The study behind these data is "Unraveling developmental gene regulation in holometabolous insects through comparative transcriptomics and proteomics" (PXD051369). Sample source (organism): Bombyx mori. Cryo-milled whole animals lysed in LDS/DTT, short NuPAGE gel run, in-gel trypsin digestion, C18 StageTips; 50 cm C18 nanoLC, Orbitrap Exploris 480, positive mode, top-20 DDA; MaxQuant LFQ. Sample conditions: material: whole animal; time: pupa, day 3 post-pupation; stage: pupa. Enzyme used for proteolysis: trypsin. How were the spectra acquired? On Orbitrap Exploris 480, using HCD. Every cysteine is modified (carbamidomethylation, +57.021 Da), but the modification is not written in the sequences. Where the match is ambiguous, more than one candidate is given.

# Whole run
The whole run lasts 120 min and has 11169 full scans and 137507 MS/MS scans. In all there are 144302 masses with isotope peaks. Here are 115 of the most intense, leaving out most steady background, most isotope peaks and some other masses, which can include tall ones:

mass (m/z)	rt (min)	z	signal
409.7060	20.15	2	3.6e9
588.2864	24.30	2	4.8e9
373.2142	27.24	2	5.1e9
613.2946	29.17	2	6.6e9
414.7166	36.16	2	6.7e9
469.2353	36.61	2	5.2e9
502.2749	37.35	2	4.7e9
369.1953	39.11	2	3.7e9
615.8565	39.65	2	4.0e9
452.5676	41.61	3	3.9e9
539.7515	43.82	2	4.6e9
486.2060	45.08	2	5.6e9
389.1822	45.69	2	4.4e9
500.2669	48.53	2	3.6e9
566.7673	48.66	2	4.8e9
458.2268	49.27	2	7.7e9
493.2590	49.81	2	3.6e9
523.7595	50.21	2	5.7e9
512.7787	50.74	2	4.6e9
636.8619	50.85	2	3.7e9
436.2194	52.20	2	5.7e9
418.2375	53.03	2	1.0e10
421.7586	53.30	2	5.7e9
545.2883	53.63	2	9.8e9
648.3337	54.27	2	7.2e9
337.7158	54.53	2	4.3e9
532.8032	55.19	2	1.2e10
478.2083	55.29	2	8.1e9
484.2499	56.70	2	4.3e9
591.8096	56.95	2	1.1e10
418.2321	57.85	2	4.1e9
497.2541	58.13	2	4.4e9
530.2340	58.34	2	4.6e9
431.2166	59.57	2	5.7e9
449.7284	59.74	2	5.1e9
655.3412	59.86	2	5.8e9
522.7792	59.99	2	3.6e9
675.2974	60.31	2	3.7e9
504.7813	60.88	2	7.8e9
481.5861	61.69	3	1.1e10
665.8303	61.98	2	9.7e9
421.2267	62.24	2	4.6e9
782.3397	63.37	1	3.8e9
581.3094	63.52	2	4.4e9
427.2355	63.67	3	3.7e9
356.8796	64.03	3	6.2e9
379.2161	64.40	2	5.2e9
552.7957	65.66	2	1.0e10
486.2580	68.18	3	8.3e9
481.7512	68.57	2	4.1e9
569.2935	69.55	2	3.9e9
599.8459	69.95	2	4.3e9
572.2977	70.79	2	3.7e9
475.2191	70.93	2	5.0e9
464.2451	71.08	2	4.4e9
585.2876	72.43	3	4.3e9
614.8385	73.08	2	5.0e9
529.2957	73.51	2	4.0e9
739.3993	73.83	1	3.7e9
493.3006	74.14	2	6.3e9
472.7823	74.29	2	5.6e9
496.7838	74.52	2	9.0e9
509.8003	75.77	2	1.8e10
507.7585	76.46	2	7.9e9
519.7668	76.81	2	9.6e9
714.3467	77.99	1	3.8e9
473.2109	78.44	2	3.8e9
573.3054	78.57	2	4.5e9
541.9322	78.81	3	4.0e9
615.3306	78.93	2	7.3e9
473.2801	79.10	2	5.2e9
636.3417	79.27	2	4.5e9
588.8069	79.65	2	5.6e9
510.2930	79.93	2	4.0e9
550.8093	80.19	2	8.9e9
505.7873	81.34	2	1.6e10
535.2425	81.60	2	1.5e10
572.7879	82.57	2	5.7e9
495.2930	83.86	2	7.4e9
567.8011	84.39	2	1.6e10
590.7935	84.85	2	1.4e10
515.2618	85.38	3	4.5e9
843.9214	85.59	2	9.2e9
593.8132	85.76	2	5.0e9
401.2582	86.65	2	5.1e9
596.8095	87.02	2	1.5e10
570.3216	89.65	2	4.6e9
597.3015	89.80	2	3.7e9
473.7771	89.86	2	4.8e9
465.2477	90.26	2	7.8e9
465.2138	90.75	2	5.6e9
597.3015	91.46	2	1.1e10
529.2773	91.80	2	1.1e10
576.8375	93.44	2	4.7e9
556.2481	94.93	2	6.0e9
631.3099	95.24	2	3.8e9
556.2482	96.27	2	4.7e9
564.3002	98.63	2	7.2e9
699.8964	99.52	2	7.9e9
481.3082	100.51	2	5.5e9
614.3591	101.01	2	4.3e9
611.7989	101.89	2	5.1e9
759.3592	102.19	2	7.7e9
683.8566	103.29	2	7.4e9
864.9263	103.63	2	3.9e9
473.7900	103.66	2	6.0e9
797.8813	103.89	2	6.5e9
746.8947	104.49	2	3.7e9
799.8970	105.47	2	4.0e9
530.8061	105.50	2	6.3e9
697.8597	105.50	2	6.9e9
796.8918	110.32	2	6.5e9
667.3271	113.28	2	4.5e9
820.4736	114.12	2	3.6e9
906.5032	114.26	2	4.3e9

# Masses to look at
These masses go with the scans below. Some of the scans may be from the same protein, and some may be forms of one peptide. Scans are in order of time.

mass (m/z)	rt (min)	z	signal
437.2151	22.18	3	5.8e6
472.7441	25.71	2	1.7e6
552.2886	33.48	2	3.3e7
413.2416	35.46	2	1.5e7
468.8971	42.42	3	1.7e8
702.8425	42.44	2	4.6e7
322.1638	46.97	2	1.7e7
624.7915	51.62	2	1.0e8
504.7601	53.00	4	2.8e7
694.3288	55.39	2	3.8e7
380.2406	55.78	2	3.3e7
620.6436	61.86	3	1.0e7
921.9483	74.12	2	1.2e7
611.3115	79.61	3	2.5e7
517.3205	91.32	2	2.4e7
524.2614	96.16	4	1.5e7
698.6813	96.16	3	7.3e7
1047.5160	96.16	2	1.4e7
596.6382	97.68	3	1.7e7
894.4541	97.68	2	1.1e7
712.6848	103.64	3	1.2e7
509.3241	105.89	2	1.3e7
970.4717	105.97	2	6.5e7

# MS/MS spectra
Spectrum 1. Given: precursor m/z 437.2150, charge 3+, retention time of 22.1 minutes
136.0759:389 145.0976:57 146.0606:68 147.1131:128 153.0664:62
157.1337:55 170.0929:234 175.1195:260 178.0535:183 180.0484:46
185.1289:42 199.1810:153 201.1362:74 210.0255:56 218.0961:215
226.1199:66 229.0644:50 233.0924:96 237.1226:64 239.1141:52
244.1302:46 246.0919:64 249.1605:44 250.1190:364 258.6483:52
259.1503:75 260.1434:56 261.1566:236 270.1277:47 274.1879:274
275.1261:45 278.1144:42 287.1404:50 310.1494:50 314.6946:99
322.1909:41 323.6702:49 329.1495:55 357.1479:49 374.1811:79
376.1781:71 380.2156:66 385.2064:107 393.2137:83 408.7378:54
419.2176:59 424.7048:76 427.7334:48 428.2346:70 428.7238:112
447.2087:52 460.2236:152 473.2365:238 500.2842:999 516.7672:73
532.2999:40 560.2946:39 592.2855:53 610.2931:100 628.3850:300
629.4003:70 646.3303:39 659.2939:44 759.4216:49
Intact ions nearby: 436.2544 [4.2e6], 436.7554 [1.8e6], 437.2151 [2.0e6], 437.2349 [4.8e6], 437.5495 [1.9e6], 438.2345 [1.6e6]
Sequences that fit: {"NYLATHHPDNK": 0.99}
Protein: Lon protease homolog, mitochondrial (A0A8R2C5H8)
Annotation: {"147.1131": "y1", "261.1566": "y2", "473.2365": "y4", "237.1226": "y4++", "610.2931": "y5", "374.1811": "y6++", "424.7048": "y7++", "460.2236": "y8++", "516.7672": "y9++", "278.1144": "b2", "244.1302": "y2-NH3", "592.2855": "y5-H2O", "250.1190": "a2", "310.1494": "int(ATH)", "447.2087": "int(ATHH)", "136.0759": "imm(Y)"}

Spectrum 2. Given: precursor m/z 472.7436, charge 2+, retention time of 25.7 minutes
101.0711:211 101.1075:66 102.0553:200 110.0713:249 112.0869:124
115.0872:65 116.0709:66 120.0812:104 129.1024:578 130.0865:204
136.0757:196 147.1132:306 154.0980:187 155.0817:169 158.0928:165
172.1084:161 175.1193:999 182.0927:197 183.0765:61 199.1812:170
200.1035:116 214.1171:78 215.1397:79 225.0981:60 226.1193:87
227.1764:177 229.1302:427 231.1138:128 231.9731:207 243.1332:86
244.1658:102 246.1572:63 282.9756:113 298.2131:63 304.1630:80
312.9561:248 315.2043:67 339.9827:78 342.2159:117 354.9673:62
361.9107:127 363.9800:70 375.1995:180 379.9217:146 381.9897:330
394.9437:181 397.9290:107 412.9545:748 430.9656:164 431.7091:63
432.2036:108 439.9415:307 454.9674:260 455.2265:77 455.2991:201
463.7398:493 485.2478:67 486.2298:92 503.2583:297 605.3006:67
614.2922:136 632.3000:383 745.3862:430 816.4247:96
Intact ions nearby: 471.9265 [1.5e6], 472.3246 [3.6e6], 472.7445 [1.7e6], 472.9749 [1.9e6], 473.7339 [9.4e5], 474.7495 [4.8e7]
Sequences that fit: {"QALEQAER": 0.99}
Protein: Major facilitator superfamily (MFS) profile domain-containing protein (A0A8R1WKU9)
Annotation: {"175.1193": "y1", "304.1630": "y2", "375.1995": "y3", "503.2583": "y4", "632.3000": "y5", "745.3862": "y6", "816.4247": "y7", "200.1035": "b2", "158.0928": "y1-NH3", "485.2478": "y4-H2O", "486.2298": "y4-NH3", "614.2922": "y5-H2O", "182.0927": "b2-H2O", "183.0765": "b2-NH3", "101.0711": "a1", "172.1084": "a2", "463.7398": "prec-H2O++", "102.0553": "imm(E)", "112.0869": "imm(R-NH3)"}

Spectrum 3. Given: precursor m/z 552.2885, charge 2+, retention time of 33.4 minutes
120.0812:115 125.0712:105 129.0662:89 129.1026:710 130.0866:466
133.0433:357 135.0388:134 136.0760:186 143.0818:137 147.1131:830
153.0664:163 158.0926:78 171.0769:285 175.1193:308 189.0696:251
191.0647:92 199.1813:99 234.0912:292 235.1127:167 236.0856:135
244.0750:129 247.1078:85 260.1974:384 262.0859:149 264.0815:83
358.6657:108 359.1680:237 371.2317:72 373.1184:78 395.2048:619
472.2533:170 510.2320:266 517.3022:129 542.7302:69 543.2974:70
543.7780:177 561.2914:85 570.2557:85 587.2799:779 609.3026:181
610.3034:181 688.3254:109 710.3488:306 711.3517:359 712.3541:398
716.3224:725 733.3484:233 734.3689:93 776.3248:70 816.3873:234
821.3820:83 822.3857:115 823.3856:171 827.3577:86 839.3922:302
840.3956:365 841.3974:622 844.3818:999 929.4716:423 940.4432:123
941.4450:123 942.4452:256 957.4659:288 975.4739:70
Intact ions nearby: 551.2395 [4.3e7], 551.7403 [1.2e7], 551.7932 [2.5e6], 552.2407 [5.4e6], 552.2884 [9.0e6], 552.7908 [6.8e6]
Sequences that fit: {"RSDLDEQLK": 0.99}
Protein: Troponin T (692913, A0A8R2C620)
Annotation: {"147.1131": "y1", "260.1974": "y2", "517.3022": "y4", "359.1680": "b3", "472.2533": "b4", "587.2799": "b5", "716.3224": "b6", "358.6657": "b6++", "844.3818": "b7", "957.4659": "b8", "129.1026": "y1-H2O", "130.0866": "y1-NH3", "371.2317": "y3-NH3", "570.2557": "b5-NH3", "827.3577": "b7-NH3", "940.4432": "b8-NH3", "688.3254": "a6", "816.3873": "a7", "929.4716": "a8", "543.7780": "prec-NH3++", "941.4450": "b8-NH3 iso1"}
Probably mixed in: CTETVDGYR/2 at m/z 550.74, with y1 175.1193, b2 262.0859, y3 395.2048, y4 510.2320, y5 609.3026, y6 710.3488, y7 839.3922

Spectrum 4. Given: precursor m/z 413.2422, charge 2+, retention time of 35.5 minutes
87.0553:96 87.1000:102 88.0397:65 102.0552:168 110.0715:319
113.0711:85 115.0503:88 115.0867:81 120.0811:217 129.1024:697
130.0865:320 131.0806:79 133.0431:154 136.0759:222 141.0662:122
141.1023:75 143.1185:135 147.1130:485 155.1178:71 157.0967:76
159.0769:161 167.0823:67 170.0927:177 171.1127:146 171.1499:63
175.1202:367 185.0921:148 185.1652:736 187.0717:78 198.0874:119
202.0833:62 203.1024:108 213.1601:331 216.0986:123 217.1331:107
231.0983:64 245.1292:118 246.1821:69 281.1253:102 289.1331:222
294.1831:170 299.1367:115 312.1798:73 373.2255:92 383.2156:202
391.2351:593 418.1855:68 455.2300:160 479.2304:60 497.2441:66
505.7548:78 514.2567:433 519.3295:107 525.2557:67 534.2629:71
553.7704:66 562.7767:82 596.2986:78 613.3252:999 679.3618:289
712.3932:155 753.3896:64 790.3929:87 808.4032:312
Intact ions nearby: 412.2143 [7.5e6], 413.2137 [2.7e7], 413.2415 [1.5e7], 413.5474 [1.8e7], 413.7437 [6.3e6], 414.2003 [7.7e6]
Sequences that fit: {"LVVMAHR": 0.99}
Protein: Lon protease homolog, mitochondrial (A0A8R2C5H8)
Annotation: {"175.1202": "y1", "312.1798": "y2", "383.2156": "y3", "514.2567": "y4", "613.3252": "y5", "712.3932": "y6", "213.1601": "b2", "596.2986": "y5-NH3", "185.1652": "a2", "110.0715": "imm(H)"}
Probably mixed in: LGGTTECKPFK/3 at m/z 413.21, with y1 147.1130, b2 171.1127, y2 294.1831, y3 391.2351, y4 519.3295, y5 679.3618, y6 808.4032

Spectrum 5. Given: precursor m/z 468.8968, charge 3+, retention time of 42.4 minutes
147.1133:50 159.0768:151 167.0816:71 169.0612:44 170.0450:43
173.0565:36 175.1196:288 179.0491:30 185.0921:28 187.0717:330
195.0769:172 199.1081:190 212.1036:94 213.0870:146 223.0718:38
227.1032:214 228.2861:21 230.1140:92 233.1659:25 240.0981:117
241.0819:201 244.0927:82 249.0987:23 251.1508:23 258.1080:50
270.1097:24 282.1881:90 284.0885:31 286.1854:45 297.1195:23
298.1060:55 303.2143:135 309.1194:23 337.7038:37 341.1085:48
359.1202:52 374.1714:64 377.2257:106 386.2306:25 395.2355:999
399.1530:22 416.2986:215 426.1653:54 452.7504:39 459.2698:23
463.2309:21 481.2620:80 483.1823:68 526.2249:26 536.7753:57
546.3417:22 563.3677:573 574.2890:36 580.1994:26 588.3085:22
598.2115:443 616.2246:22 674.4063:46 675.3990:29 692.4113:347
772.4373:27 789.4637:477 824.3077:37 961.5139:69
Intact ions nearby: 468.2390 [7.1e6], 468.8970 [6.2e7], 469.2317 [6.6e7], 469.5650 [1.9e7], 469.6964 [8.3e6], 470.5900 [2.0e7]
Sequences that fit: {"QEGEGDPEFIKR": 0.99}
Protein: a variant or close relative of Troponin T (692913, A0A8R2C620)
Annotation: {"175.1196": "y1", "303.2143": "y2", "416.2986": "y3", "563.3677": "y4", "282.1881": "y4++", "692.4113": "y5", "789.4637": "y6", "395.2355": "y6++", "452.7504": "y7++", "961.5139": "y8", "481.2620": "y8++", "574.2890": "y10++", "258.1080": "b2", "616.2246": "b6", "286.1854": "y2-NH3", "546.3417": "y4-NH3", "674.4063": "y5-H2O", "337.7038": "y5-H2O++", "772.4373": "y6-NH3", "386.2306": "y6-H2O++", "536.7753": "y9-H2O++", "240.0981": "b2-H2O", "241.0819": "b2-NH3", "297.1195": "b3-H2O", "298.1060": "b3-NH3", "426.1653": "b4-H2O", "483.1823": "b5-H2O", "598.2115": "b6-H2O", "824.3077": "b8-H2O", "230.1140": "a2", "159.0768": "int(EG-CO)", "169.0612": "int(EG-H2O)", "173.0565": "int(GD)", "185.0921": "int(DP-CO)", "187.0717": "int(EG)", "199.1081": "int(PE-CO)", "213.0870": "int(DP)", "227.1032": "int(PE)", "244.0927": "int(GEG)", "270.1097": "int(GDP)", "359.1202": "int(GEGD)", "374.1714": "int(PEF)", "399.1530": "int(EGDP)"}

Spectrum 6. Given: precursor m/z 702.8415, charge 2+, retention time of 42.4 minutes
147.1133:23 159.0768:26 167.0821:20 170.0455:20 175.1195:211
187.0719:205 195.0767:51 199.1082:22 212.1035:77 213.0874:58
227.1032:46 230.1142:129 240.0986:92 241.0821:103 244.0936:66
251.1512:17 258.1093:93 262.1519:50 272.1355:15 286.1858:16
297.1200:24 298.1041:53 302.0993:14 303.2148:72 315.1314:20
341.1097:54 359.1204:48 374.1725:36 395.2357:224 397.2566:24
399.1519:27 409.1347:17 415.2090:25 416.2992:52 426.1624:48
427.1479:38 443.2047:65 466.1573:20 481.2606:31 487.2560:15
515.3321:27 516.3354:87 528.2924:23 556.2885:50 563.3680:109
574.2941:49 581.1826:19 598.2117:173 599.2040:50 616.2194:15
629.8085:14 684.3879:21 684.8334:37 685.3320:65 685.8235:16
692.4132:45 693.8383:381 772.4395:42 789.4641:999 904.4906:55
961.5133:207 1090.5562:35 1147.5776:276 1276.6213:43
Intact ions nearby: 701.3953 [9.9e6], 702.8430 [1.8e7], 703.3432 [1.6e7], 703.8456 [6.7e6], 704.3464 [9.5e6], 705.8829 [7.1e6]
Same neutral mass as scan 5, at another charge and at about the same time. Shared peaks include scan 5's y3, y4, y5, y6, y6++, y8, y8++ and y10++.
Sequences that fit: {"QEGEGDPEFIKR": 0.99}
Protein: a variant or close relative of Troponin T (692913, A0A8R2C620)
Annotation: {"175.1195": "y1", "303.2148": "y2", "416.2992": "y3", "563.3680": "y4", "692.4132": "y5", "789.4641": "y6", "395.2357": "y6++", "904.4906": "y7", "961.5133": "y8", "481.2606": "y8++", "1090.5562": "y9", "1147.5776": "y10", "574.2941": "y10++", "1276.6213": "y11", "258.1093": "b2", "315.1314": "b3", "616.2194": "b6", "286.1858": "y2-NH3", "772.4395": "y6-NH3", "629.8085": "y11-H2O++", "240.0986": "b2-H2O", "241.0821": "b2-NH3", "297.1200": "b3-H2O", "298.1041": "b3-NH3", "426.1624": "b4-H2O", "427.1479": "b4-NH3", "598.2117": "b6-H2O", "230.1142": "a2", "693.8383": "prec-H2O++", "159.0768": "int(EG-CO)", "187.0719": "int(EG)", "199.1082": "int(PE-CO)", "213.0874": "int(DP)", "227.1032": "int(PE)", "244.0936": "int(GEG)", "302.0993": "int(EGD)", "359.1204": "int(GEGD)", "374.1725": "int(PEF)", "399.1519": "int(EGDP)", "487.2560": "int(PEFI)"}

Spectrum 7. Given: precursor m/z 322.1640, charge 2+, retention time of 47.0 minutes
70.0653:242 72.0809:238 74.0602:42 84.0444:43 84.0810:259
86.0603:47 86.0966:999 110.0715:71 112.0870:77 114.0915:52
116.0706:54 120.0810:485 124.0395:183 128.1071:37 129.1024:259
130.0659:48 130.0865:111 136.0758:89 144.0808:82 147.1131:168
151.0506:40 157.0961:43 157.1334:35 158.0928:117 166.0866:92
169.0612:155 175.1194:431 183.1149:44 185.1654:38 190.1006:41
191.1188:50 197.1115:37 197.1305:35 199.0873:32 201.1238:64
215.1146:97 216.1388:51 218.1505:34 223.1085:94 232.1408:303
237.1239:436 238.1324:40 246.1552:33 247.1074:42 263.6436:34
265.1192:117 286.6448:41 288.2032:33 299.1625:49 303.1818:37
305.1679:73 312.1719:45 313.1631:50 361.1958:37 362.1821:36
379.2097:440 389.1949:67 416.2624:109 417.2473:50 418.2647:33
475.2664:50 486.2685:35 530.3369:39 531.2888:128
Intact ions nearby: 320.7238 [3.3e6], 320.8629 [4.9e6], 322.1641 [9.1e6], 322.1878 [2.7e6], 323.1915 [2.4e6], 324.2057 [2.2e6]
Sequences that fit: no peptide assigned

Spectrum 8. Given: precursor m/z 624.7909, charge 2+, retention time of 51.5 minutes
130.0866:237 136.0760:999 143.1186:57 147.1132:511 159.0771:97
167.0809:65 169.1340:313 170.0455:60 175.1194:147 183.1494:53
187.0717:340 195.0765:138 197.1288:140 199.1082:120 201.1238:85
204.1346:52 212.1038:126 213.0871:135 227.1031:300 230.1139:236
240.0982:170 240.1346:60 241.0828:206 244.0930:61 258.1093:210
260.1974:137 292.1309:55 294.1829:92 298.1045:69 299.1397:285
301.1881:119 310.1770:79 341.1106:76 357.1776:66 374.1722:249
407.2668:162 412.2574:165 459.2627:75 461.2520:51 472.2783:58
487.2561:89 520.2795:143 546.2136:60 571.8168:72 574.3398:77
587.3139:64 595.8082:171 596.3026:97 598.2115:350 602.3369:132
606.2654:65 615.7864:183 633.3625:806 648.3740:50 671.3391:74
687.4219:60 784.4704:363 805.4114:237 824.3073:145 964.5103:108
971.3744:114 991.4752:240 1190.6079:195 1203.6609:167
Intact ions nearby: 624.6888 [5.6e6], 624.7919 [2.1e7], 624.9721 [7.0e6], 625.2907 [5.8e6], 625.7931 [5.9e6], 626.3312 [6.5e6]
Against scan 6, the neutral mass is about 156.10 Da lighter. Shared peaks include that scan's b2. Shifted by that mass: that scan's y2 to 147.1132 (y1 here), y3 to 260.1974 (y2 here), y4 to 407.2668 (y3 here), y6 to 633.3625 (y5 here), y8 to 805.4114 (y7 here).
Sequences that fit: {"QEGEGDPEFIK": 0.99}
Protein: a variant or close relative of Troponin T (692913, A0A8R2C620)
Annotation: {"147.1132": "y1", "260.1974": "y2", "407.2668": "y3", "633.3625": "y5", "805.4114": "y7", "991.4752": "y9", "258.1093": "b2", "130.0866": "y1-NH3", "240.0982": "b2-H2O", "241.0828": "b2-NH3", "298.1045": "b3-NH3", "598.2115": "b6-H2O", "824.3073": "b8-H2O", "971.3744": "b9-H2O", "230.1139": "a2", "615.7864": "prec-H2O++", "244.0930": "int(GEG)", "374.1722": "int(PEF)", "487.2561": "int(PEFI)"}

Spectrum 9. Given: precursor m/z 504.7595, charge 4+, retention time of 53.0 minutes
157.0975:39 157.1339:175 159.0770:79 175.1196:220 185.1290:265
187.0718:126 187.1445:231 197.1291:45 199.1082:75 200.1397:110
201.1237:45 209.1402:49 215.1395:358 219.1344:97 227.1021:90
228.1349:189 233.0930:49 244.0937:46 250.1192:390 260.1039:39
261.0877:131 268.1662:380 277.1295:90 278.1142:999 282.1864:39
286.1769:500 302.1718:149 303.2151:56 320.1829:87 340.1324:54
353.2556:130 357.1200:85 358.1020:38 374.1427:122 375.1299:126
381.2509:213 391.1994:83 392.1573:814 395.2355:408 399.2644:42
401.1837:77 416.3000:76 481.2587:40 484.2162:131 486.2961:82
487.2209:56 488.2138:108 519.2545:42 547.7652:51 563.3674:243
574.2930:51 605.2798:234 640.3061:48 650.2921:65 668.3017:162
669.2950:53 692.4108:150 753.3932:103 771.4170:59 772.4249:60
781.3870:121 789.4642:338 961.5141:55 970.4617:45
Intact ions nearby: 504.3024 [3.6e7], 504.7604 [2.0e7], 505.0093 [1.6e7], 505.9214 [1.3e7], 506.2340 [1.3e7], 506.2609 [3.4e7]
Sequences that fit: {"QESRPSIAGEGDPEFIKR": 0.99}
Protein: Troponin T (692913, A0A8R2C620)
Annotation: {"175.1196": "y1", "303.2151": "y2", "416.3000": "y3", "563.3674": "y4", "282.1864": "y4++", "692.4108": "y5", "789.4642": "y6", "395.2355": "y6++", "302.1718": "y7+++", "961.5141": "y8", "481.2587": "y8++", "574.2930": "y10++", "200.1397": "y3-NH3++", "484.2162": "b4-NH3", "668.3017": "b6-NH3", "781.3870": "b7-NH3", "391.1994": "b7-NH3++", "519.2545": "b10-H2O++", "547.7652": "b11-H2O++", "605.2798": "b12-H2O++", "244.0937": "int(GEG)"}

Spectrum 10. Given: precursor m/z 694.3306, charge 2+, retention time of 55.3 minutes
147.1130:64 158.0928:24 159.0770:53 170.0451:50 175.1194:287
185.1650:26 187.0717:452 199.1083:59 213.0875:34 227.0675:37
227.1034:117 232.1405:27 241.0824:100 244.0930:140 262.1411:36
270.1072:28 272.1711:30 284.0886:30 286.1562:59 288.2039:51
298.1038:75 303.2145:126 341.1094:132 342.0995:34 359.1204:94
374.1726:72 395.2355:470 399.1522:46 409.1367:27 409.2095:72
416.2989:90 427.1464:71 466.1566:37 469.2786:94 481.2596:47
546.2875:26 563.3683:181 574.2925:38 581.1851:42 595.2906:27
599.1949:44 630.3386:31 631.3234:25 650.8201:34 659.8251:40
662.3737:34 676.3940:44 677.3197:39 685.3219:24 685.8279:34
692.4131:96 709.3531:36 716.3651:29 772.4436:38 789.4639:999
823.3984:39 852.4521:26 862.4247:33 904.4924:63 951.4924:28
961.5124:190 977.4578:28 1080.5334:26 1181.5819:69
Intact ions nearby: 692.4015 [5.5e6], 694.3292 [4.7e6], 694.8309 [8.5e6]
Against scan 6, this peptide measures about 17.02 Da lighter. Recurring here: that scan's y4, y5, y6, y6++, y7, y8, y8++ and y10++. Moved by the same mass: scan 6's b2 to 241.0824, b3 to 298.1038, b6 to 599.1949.
Sequences that fit: {"(pyro)-QEGEGDPEFIKR": 0.99}
Protein: a variant or close relative of Troponin T (692913, A0A8R2C620)
Annotation: {"175.1194": "y1", "303.2145": "y2", "416.2989": "y3", "563.3683": "y4", "692.4131": "y5", "789.4639": "y6", "395.2355": "y6++", "904.4924": "y7", "961.5124": "y8", "481.2596": "y8++", "574.2925": "y10++", "241.0824": "b2", "298.1038": "b3", "427.1464": "b4", "599.1949": "b6", "158.0928": "y1-NH3", "772.4436": "y6-NH3", "409.1367": "b4-H2O", "466.1566": "b5-H2O", "581.1851": "b6-H2O", "213.0875": "a2", "270.1072": "a3", "399.1522": "a4", "685.3219": "prec-H2O++", "159.0770": "int(EG-CO)", "187.0717": "int(EG)", "199.1083": "int(PE-CO)", "227.1034": "int(PE)", "244.0930": "int(GEG)", "359.1204": "int(GEGD)", "374.1726": "int(PEF)", "685.8279": "prec-H2O++ iso1"}

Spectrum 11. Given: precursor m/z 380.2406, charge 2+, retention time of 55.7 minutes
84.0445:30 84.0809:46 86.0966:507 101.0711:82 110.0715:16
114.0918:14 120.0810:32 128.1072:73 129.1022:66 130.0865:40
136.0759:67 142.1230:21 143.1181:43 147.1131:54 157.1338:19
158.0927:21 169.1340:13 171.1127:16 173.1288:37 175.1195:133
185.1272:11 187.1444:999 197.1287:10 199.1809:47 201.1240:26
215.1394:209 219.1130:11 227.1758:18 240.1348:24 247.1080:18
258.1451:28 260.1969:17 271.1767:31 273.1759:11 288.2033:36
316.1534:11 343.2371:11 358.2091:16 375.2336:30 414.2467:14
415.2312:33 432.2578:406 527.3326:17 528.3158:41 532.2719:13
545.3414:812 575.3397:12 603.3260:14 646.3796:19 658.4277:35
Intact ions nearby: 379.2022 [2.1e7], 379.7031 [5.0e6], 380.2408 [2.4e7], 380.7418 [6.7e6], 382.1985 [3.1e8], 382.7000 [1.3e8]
Sequences that fit: {"TLIGSIR": 0.95}
Protein: Major facilitator superfamily (MFS) profile domain-containing protein (A0A8R1WKU9)
Annotation: {"175.1195": "y1", "288.2033": "y2", "375.2336": "y3", "432.2578": "y4", "545.3414": "y5", "273.1759": "y5++", "658.4277": "y6", "215.1394": "b2", "158.0927": "y1-NH3", "271.1767": "y2-NH3", "358.2091": "y3-NH3", "414.2467": "y4-H2O", "415.2312": "y4-NH3", "527.3326": "y5-H2O", "528.3158": "y5-NH3", "197.1287": "b2-H2O", "187.1444": "a2", "143.1181": "int(IG-CO)", "171.1127": "int(IG)", "173.1288": "int(SI-CO)", "199.1809": "int(LI-CO)", "201.1240": "int(SI)", "227.1758": "int(LI)", "240.1348": "int(IGS-H2O)", "258.1451": "int(IGS)", "86.0966": "imm(L/I)"}

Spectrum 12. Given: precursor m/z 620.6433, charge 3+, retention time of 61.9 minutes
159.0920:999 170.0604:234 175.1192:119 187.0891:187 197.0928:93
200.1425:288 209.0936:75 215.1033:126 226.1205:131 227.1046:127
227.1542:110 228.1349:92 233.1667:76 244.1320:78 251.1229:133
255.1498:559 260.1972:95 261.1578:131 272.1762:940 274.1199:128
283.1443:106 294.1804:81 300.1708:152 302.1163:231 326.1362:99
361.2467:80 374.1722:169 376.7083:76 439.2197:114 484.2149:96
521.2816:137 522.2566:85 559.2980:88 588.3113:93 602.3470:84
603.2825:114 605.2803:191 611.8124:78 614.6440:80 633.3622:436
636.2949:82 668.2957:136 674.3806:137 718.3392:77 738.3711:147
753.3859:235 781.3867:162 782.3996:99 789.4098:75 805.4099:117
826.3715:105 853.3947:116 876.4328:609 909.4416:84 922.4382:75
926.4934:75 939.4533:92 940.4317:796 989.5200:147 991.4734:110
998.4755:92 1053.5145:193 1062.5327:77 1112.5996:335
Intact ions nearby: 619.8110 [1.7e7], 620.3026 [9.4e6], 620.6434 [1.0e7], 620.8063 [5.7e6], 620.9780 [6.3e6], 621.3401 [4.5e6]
Relative to scan 9, this peptide measures about 156.10 Da lighter. Moved by the same mass: that scan's y3 to 260.1972 (y2 here), y6 to 633.3622 (y5 here), y8 to 805.4099 (y7 here).
Sequences that fit: {"QESRPSIAGEGDPEFIK": 0.90}
Protein: Troponin T (692913, A0A8R2C620)
Annotation: {"260.1972": "y2", "633.3622": "y5", "805.4099": "y7", "991.4734": "y9", "251.1229": "b4++", "484.2149": "b4-NH3", "668.2957": "b6-NH3", "781.3867": "b7-NH3", "909.4416": "b9-NH3", "605.2803": "b12-H2O++", "614.6440": "prec-H2O+++"}
Probably mixed in: WLSDTEM(ox)TLK/2 at m/z 620.30, with b2 300.1708, y3 361.2467, b5 603.2825, y6 738.3711, y7 853.3947, y8 940.4317, y9 1053.5145

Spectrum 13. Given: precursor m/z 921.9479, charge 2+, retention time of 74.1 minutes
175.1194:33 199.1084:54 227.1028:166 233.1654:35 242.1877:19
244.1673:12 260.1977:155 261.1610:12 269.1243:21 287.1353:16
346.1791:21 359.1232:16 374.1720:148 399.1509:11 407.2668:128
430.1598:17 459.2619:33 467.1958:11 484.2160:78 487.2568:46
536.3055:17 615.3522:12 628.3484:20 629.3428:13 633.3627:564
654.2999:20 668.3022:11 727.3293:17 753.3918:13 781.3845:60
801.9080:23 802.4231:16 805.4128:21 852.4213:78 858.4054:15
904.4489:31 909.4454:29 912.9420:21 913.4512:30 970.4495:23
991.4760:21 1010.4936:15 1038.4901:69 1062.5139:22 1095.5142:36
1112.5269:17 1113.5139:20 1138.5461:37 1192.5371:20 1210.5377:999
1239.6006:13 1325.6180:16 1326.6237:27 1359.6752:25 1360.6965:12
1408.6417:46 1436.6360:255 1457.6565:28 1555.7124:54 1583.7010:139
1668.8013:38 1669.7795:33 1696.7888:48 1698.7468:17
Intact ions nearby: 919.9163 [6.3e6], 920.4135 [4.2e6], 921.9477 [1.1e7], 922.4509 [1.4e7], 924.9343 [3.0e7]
Against scan 12, this peptide measures about 17.03 Da lighter. The peaks in common include scan 12's y2, y5, y7 and y9.
Sequences that fit: {"(pyro)-QESRPSIAGEGDPEFIK": 0.99}
Protein: Troponin T (692913, A0A8R2C620)
Annotation: {"260.1977": "y2", "407.2668": "y3", "536.3055": "y4", "633.3627": "y5", "805.4128": "y7", "991.4760": "y9", "1062.5139": "y10", "1359.6752": "y13", "801.9080": "y15++", "484.2160": "b4", "668.3022": "b6", "781.3845": "b7", "852.4213": "b8", "909.4454": "b9", "1038.4901": "b10", "1095.5142": "b11", "1210.5377": "b12", "654.2999": "b13++", "1436.6360": "b14", "1583.7010": "b15", "1696.7888": "b16", "242.1877": "y2-H2O", "615.3522": "y5-H2O", "1192.5371": "b12-H2O", "753.3918": "a7", "1010.4936": "a10", "1408.6417": "a14", "1555.7124": "a15", "1668.8013": "a16", "912.9420": "prec-H2O++", "199.1084": "int(PE-CO)", "227.1028": "int(PE)", "233.1654": "int(FI-CO)", "261.1610": "int(FI)", "359.1232": "int(GEGD)", "374.1720": "int(PEF)", "399.1509": "int(EGDP)", "487.2568": "int(PEFI)", "913.4512": "prec-H2O++ iso1"}

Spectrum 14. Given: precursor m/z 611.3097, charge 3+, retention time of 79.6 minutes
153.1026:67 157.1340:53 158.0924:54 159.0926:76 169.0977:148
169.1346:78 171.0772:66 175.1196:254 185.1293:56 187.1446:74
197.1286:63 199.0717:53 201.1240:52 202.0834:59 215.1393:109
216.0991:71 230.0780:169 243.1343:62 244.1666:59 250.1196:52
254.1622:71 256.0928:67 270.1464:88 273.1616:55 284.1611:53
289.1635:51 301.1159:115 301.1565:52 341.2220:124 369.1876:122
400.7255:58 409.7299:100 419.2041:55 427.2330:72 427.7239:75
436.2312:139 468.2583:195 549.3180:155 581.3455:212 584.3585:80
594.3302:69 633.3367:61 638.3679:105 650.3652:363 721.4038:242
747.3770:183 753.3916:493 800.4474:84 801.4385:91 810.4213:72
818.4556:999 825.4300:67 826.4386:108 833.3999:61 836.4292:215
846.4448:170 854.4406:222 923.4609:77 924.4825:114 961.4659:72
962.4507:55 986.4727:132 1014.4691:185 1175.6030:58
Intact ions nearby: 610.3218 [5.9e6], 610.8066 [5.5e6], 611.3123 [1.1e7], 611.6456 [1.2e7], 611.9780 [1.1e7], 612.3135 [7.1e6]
Sequences that fit: {"RPDVIGDTCPATLFNR": 0.99}
Protein: Major facilitator superfamily (MFS) profile domain-containing protein (A0A8R1WKU9)
Annotation: {"175.1196": "y1", "289.1635": "y2", "436.2312": "y3", "549.3180": "y4", "650.3652": "y5", "721.4038": "y6", "818.4556": "y7", "409.7299": "y7++", "254.1622": "b2", "369.1876": "b3", "468.2583": "b4", "581.3455": "b5", "638.3679": "b6", "753.3916": "b7", "854.4406": "b8", "427.7239": "b8++", "1014.4691": "b9", "158.0924": "y1-NH3", "419.2041": "y3-NH3", "633.3367": "y5-NH3", "800.4474": "y7-H2O", "400.7255": "y7-H2O++", "961.4659": "y8-NH3", "836.4292": "b8-H2O", "986.4727": "a9", "169.0977": "int(PA)", "187.1446": "int(TL-CO)", "197.1286": "int(TL-H2O)", "215.1393": "int(TL)", "270.1464": "int(PAT)"}

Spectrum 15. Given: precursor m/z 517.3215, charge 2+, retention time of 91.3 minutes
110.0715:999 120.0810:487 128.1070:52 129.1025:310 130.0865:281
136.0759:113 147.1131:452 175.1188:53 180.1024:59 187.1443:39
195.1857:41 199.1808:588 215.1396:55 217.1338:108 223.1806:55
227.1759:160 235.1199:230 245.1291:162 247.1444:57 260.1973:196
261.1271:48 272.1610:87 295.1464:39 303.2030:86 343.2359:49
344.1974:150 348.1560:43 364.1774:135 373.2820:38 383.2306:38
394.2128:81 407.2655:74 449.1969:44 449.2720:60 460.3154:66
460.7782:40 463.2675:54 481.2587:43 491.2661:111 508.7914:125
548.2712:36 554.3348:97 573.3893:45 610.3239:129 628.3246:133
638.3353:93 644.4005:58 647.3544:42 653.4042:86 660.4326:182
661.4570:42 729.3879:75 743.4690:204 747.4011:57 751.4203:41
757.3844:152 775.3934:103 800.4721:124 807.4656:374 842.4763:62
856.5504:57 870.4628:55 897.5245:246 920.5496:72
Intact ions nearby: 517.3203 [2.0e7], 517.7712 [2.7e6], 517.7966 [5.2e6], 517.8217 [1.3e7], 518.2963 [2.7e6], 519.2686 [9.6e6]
Sequences that fit: {"LLM(ox)SLSLLK": 0.99}
Protein: Lon protease homolog, mitochondrial (A0A8R2C5H8)
Annotation: {"147.1131": "y1", "260.1973": "y2", "373.2820": "y3", "460.3154": "y4", "660.4326": "y6", "807.4656": "y7", "920.5496": "y8", "460.7782": "y8++", "227.1759": "b2", "129.1025": "y1-H2O", "130.0865": "y1-NH3", "743.4690": "y7-CH4SO", "856.5504": "y8-CH4SO", "199.1808": "a2"}

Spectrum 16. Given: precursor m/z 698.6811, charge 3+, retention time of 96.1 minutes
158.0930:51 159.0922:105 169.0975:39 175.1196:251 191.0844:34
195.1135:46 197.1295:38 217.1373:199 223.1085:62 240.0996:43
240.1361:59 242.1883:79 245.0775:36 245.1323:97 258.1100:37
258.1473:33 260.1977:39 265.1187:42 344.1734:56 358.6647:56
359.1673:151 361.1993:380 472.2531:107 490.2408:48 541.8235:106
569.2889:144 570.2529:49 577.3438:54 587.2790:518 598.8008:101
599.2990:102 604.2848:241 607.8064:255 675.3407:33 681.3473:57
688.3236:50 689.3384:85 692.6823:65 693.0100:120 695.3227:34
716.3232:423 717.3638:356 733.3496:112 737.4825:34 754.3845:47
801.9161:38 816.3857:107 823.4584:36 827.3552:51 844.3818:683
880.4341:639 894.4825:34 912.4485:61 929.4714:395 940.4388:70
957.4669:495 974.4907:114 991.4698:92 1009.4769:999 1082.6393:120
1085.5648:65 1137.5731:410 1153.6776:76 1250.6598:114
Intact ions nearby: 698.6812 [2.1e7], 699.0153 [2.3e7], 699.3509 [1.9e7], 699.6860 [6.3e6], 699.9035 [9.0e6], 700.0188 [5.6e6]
Against scan 3, the neutral mass is about 990.46 Da heavier. Recurring here: scan 3's b3, b4, b5, b6, b6++, b7 and b8. Shifted by that mass: that scan's y1 to 1137.5731 (y8 here), y2 to 1250.6598 (y9 here).
Sequences that fit: {"RSDLDEQLKEYINEWR": 0.99}
Protein: Troponin T (692913, A0A8R2C620)
Annotation: {"175.1196": "y1", "361.1993": "y2", "490.2408": "y3", "604.2848": "y4", "717.3638": "y5", "880.4341": "y6", "1009.4769": "y7", "1137.5731": "y8", "569.2889": "y8++", "1250.6598": "y9", "754.3845": "y11++", "359.1673": "b3", "472.2531": "b4", "587.2790": "b5", "716.3232": "b6", "358.6647": "b6++", "844.3818": "b7", "957.4669": "b8", "1085.5648": "b9", "607.8064": "b10++", "689.3384": "b11++", "158.0930": "y1-NH3", "344.1734": "y2-NH3", "991.4698": "y7-H2O", "681.3473": "y10-NH3++", "570.2529": "b5-NH3", "827.3552": "b7-NH3", "940.4388": "b8-NH3", "598.8008": "b10-H2O++", "599.2990": "b10-NH3++", "688.3236": "a6", "816.3857": "a7", "929.4714": "a8", "692.6823": "prec-H2O+++", "693.0100": "prec-NH3+++", "240.0996": "int(EQ-H2O)", "240.1361": "int(KE-H2O)", "242.1883": "int(LK)", "245.0775": "int(DE)", "258.1100": "int(EQ)", "258.1473": "int(KE)", "159.0922": "imm(W)"}

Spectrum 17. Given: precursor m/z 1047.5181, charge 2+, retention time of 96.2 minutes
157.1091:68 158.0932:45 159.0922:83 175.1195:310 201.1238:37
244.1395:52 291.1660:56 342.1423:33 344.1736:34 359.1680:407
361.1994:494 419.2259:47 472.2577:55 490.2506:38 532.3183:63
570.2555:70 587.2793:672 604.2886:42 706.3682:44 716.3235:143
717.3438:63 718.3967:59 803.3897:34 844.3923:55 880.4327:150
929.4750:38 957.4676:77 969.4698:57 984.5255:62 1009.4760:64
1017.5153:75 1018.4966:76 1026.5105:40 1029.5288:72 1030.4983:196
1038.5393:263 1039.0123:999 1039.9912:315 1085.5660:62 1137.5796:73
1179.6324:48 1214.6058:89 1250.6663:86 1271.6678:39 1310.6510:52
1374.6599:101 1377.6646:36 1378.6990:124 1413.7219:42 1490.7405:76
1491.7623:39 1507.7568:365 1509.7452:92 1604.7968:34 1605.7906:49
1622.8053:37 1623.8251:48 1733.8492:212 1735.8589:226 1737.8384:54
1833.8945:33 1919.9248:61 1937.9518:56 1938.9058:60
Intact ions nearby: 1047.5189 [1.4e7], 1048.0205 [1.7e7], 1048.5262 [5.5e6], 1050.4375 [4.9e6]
The same neutral mass as scan 16, at another charge and at about the same time. Recurring here: scan 16's y1, y2, y3, y4, y6, y7, y8 and y9.
Sequences that fit: {"RSDLDEQLKEYINEWR": 0.99}
Protein: Troponin T (692913, A0A8R2C620)
Annotation: {"175.1195": "y1", "361.1994": "y2", "490.2506": "y3", "604.2886": "y4", "880.4327": "y6", "1009.4760": "y7", "1137.5796": "y8", "1250.6663": "y9", "1378.6990": "y10", "1507.7568": "y11", "1622.8053": "y12", "1735.8589": "y13", "1937.9518": "y15", "969.4698": "y15++", "244.1395": "b2", "359.1680": "b3", "472.2577": "b4", "587.2793": "b5", "716.3235": "b6", "844.3923": "b7", "957.4676": "b8", "1085.5660": "b9", "1214.6058": "b10", "1377.6646": "b11", "1490.7405": "b12", "1604.7968": "b13", "1733.8492": "b14", "1919.9248": "b15", "157.1091": "y1-H2O", "158.0932": "y1-NH3", "344.1736": "y2-NH3", "803.3897": "y12-NH3++", "1833.8945": "y14-NH3", "342.1423": "b3-NH3", "570.2555": "b5-NH3", "929.4750": "a8", "1039.0123": "prec-NH3++", "159.0922": "imm(W)", "1605.7906": "b13 iso1"}

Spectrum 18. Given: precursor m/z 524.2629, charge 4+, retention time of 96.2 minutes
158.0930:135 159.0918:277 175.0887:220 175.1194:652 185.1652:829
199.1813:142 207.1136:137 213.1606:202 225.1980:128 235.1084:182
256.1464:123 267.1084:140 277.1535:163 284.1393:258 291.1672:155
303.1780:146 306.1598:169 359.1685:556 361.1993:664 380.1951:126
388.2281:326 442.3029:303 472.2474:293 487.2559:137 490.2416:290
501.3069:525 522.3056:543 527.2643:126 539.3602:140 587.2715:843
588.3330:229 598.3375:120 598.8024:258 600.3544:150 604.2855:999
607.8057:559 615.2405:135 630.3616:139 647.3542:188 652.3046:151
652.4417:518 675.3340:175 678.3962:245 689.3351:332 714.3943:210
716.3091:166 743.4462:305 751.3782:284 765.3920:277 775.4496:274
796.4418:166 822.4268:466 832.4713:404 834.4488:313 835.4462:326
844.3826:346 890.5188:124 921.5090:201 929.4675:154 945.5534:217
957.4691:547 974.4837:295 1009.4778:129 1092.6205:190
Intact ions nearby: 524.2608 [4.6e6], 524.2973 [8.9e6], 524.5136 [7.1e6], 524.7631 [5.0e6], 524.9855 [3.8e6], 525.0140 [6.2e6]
The same neutral mass as scan 17, in a different charge state and at about the same time. Shared peaks include scan 17's b4, b7, b8, y1, y2, y3, y4 and y7.
Sequences that fit: {"RSDLDEQLKEYINEWR": 0.99}
Protein: Troponin T (692913, A0A8R2C620)
Annotation: {"175.1194": "y1", "361.1993": "y2", "490.2416": "y3", "604.2855": "y4", "1009.4778": "y7", "359.1685": "b3", "472.2474": "b4", "844.3826": "b7", "957.4691": "b8", "607.8057": "b10++", "689.3351": "b11++", "158.0930": "y1-NH3", "598.8024": "b10-H2O++", "929.4675": "a8", "159.0918": "imm(W)"}

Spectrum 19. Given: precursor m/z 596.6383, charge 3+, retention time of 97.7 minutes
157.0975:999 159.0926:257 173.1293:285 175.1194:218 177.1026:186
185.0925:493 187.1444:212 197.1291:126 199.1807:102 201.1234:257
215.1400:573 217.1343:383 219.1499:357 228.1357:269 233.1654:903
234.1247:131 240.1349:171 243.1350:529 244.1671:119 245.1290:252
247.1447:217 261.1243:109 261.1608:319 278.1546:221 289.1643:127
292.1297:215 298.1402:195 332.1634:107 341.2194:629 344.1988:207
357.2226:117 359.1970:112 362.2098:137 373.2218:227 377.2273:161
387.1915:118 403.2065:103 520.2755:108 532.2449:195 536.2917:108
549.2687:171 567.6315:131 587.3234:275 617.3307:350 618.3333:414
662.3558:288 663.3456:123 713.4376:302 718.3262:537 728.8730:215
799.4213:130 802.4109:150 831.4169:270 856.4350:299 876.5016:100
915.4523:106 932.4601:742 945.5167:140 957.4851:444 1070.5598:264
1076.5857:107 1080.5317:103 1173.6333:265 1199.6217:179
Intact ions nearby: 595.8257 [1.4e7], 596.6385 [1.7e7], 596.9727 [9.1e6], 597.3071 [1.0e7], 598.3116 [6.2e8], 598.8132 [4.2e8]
Sequences that fit: {"SPFGSLELTGHLGDVMK": 0.99}
Protein: Lon protease homolog, mitochondrial (A0A8R2C5H8)
Annotation: {"278.1546": "y2", "377.2273": "y3", "549.2687": "y5", "662.3558": "y6", "799.4213": "y7", "856.4350": "y8", "957.4851": "y9", "1070.5598": "y10", "1199.6217": "y11", "728.8730": "y14++", "802.4109": "y15++", "567.6315": "y16+++", "185.0925": "b2", "332.1634": "b3", "831.4169": "b8", "932.4601": "b9", "261.1243": "y2-NH3", "532.2449": "y5-NH3", "157.0975": "a2", "292.1297": "int(FGS)", "387.1915": "int(GSLE)"}
Probably mixed in: IEINFPAEYPFKPPK/3 at m/z 597.32, with b2 243.1350, y2 244.1671, y3 341.2194, b5 617.3307, y6 713.4376, y7 876.5016, y9 1076.5857, y10 1173.6333

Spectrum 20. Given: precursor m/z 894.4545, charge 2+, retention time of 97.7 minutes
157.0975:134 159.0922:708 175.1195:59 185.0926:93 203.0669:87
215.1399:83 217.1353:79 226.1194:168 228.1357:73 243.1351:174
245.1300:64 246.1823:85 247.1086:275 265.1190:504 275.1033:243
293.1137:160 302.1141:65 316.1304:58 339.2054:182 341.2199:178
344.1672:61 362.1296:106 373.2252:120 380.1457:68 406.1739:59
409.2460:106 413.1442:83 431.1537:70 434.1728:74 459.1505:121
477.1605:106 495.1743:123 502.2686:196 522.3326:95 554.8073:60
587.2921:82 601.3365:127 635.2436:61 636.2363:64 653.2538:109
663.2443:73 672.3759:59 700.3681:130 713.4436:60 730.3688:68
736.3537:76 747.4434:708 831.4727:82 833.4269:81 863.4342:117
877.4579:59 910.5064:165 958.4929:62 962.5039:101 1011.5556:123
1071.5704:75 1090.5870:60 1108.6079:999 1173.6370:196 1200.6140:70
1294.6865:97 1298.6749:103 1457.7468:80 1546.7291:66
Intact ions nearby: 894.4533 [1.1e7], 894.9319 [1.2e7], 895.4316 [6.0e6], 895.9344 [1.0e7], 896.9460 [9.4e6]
Sequences that fit: {"SPFGSLELTGHLGDVMK": 0.60, "another sequence or form": 0.40}
Protein: Lon protease homolog, mitochondrial (A0A8R2C5H8), if the peptide is right
Annotation: {"700.3681": "y13++", "185.0926": "b2", "1294.6865": "y12-H2O", "157.0975": "a2"}
Probably mixed in: EYSDWPTYPQLYVK/2 at m/z 894.93, with y2 246.1823, b2 293.1137, b3 380.1457, y3 409.2460, b4 495.1743, y4 522.3326, y6 747.4434, y7 910.5064, y8 1011.5556, y9 1108.6079

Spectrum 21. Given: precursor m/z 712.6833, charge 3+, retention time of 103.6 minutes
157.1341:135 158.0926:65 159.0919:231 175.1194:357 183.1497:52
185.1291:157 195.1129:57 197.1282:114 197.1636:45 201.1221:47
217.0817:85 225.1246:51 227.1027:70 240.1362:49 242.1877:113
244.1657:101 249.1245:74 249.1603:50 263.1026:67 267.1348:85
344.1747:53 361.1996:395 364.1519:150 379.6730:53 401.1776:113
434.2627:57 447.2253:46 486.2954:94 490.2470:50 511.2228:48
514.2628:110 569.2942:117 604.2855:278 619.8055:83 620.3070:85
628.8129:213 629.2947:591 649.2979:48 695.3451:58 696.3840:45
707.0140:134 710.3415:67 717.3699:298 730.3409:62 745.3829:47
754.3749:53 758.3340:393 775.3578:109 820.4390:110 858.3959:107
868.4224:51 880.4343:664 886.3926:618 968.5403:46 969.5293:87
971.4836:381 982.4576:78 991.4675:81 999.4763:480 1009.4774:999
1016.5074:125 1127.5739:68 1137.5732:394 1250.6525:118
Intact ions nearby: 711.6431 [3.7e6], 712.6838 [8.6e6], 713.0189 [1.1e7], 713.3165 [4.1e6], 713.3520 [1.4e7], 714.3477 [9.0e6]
Against scan 18, this peptide measures about 42.01 Da heavier. Shared peaks include scan 18's y1, y2, y3, y4 and y7. Shifted by that mass, divided by the ion's charge: scan 18's b3 to 401.1776, b4 to 514.2628, b7 to 886.3926, b8 to 999.4763, b10++ to 628.8129.
Sequences that fit: {"(ac)-RSDLDEQLKEYINEWR": 0.70, "another sequence or form": 0.30}
Protein: Troponin T (692913, A0A8R2C620), if the peptide is right
Annotation: {"175.1194": "y1", "361.1996": "y2", "490.2470": "y3", "604.2855": "y4", "717.3699": "y5", "880.4343": "y6", "1009.4774": "y7", "1137.5732": "y8", "569.2942": "y8++", "1250.6525": "y9", "401.1776": "b3", "514.2628": "b4", "629.2947": "b5", "758.3340": "b6", "379.6730": "b6++", "886.3926": "b7", "999.4763": "b8", "1127.5739": "b9", "628.8129": "b10++", "710.3415": "b11++", "158.0926": "y1-NH3", "344.1747": "y2-NH3", "991.4675": "y7-H2O", "745.3829": "y11-H2O++", "249.1245": "b4-NH3++", "982.4576": "b8-NH3", "619.8055": "b10-H2O++", "730.3409": "a6", "858.3959": "a7", "971.4836": "a8", "707.0140": "prec-NH3+++", "242.1877": "int(LK)", "159.0919": "imm(W)", "620.3070": "b10-H2O++ iso1"}

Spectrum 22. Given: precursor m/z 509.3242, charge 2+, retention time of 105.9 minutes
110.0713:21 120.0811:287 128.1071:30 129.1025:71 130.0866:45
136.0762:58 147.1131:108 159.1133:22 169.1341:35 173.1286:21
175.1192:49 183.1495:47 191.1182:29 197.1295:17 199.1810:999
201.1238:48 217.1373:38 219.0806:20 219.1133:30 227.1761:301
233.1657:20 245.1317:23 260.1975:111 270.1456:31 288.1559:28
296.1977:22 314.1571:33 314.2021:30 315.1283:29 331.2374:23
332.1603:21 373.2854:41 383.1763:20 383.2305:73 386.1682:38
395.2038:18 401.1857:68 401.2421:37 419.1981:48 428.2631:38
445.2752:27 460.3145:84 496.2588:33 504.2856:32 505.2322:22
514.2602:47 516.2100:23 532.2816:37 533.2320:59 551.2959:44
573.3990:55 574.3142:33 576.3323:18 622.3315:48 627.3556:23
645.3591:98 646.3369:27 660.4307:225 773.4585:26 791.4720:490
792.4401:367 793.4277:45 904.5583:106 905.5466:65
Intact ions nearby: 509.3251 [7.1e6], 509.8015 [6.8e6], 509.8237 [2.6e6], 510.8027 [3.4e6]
Compared with scan 15, the neutral mass is about 15.99 Da lighter. Recurring here: that scan's b2, y1, y2, y3, y4 and y6. Shifted by that mass: that scan's y7 to 791.4720, y8 to 904.5583.
Sequences that fit: {"LLMSLSLLK": 0.99}
Protein: Lon protease homolog, mitochondrial (A0A8R2C5H8)
Annotation: {"147.1131": "y1", "260.1975": "y2", "373.2854": "y3", "460.3145": "y4", "573.3990": "y5", "660.4307": "y6", "791.4720": "y7", "904.5583": "y8", "227.1761": "b2", "129.1025": "y1-H2O", "130.0866": "y1-NH3", "773.4585": "y7-H2O", "627.3556": "b6-H2O", "199.1810": "a2", "173.1286": "int(SL-CO)", "201.1238": "int(SL)", "217.1373": "int(LM-CO)", "219.0806": "int(MS)", "245.1317": "int(LM)", "270.1456": "int(SLS-H2O)", "288.1559": "int(SLS)", "401.2421": "int(SLSL)", "419.1981": "int(MSLS)"}

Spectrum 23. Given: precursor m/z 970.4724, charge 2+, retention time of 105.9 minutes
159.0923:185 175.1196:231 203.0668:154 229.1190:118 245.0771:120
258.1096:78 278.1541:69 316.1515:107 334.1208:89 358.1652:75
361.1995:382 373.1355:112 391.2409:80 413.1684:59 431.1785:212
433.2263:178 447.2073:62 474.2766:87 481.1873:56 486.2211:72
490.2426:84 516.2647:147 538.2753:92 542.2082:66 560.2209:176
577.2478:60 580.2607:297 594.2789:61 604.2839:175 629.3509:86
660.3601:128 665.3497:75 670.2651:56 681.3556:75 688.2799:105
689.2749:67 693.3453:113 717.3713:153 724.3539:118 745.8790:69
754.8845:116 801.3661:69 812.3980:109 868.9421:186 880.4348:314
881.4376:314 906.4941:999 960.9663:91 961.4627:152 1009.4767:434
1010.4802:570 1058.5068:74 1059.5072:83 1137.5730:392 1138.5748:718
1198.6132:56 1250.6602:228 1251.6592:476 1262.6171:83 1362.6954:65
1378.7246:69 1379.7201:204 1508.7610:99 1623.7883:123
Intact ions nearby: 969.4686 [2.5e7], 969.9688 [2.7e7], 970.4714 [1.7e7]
Sequences that fit: {"SDLDEQLKEYINEWR with an M+2 precursor": 0.99}
Protein: Troponin T (692913, A0A8R2C620)
Annotation: {"175.1196": "y1", "361.1995": "y2", "490.2426": "y3", "604.2839": "y4", "717.3713": "y5", "880.4348": "y6", "1009.4767": "y7", "1137.5730": "y8", "1250.6602": "y9", "1378.7246": "y10", "203.0668": "b2", "316.1515": "b3", "431.1785": "b4", "560.2209": "b5", "688.2799": "b6", "801.3661": "b7", "1058.5068": "b9", "413.1684": "b4-H2O", "542.2082": "b5-H2O", "670.2651": "b6-H2O", "358.1652": "int(LDE)", "373.1355": "int(DEQ)", "486.2211": "int(LDEQ)", "159.0923": "imm(W)", "881.4376": "y6 iso1", "1010.4802": "y7 iso1", "1059.5072": "b9 iso1", "1138.5748": "y8 iso1", "1251.6592": "y9 iso1", "1379.7201": "y10 iso1"}

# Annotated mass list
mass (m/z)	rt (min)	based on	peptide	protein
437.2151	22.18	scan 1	NYLATHHPDNK	Lon protease homolog, mitochondrial (A0A8R2C5H8)
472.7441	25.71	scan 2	QALEQAER	Major facilitator superfamily (MFS) profile domain-containing protein (A0A8R1WKU9)
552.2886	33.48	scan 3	RSDLDEQLK	Troponin T (A0A8R2C620)
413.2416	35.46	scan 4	LVVMAHR	Lon protease homolog, mitochondrial (A0A8R2C5H8)
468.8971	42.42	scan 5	QEGEGDPEFIKR	a variant or close relative of Troponin T (A0A8R2C620)
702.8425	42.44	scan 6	QEGEGDPEFIKR	a variant or close relative of Troponin T (A0A8R2C620)
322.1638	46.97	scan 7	unlabelled	-
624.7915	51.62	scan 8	QEGEGDPEFIK	a variant or close relative of Troponin T (A0A8R2C620)
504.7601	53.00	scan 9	QESRPSIAGEGDPEFIKR	Troponin T (A0A8R2C620)
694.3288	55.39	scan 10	(pyro)-QEGEGDPEFIKR	a variant or close relative of Troponin T (A0A8R2C620)
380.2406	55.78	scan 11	TLIGSIR	Major facilitator superfamily (MFS) profile domain-containing protein (A0A8R1WKU9)
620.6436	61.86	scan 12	QESRPSIAGEGDPEFIK	Troponin T (A0A8R2C620)
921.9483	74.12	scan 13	(pyro)-QESRPSIAGEGDPEFIK	Troponin T (A0A8R2C620)
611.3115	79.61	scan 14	RPDVIGDTCPATLFNR	Major facilitator superfamily (MFS) profile domain-containing protein (A0A8R1WKU9)
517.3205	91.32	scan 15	LLM(ox)SLSLLK	Lon protease homolog, mitochondrial (A0A8R2C5H8)
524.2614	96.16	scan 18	RSDLDEQLKEYINEWR	Troponin T (A0A8R2C620)
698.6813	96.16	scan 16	RSDLDEQLKEYINEWR	Troponin T (A0A8R2C620)
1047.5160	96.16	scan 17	RSDLDEQLKEYINEWR	Troponin T (A0A8R2C620)
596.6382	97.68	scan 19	SPFGSLELTGHLGDVMK	Lon protease homolog, mitochondrial (A0A8R2C5H8)
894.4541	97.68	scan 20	SPFGSLELTGHLGDVMK (uncertain)	Lon protease homolog, mitochondrial (A0A8R2C5H8), if the peptide is right
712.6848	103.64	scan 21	(ac)-RSDLDEQLKEYINEWR (uncertain)	Troponin T (A0A8R2C620), if the peptide is right
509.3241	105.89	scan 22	LLMSLSLLK	Lon protease homolog, mitochondrial (A0A8R2C5H8)
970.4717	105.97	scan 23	SDLDEQLKEYINEWR with an M+2 precursor	Troponin T (A0A8R2C620)

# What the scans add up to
- Scans 1, 4, 15, 19 and 22: 4 peptides of Lon protease homolog, mitochondrial (A0A8R2C5H8). These scans cover residues 191-197, 356-364, 790-806 and 818-828 of its 958 residues. Scan 20 may belong here too.
- Scans 2, 11 and 14: 3 peptides of Major facilitator superfamily (MFS) profile domain-containing protein (A0A8R1WKU9). These scans cover residues 122-137, 168-174 and 351-358 of its 571 residues.
- Scans 3, 5, 6, 8, 9, 10, 12, 13, 16, 17, 18 and 23: 7 peptides of Troponin T (692913, A0A8R2C620) or of its close relatives. Scan 21 may belong here too.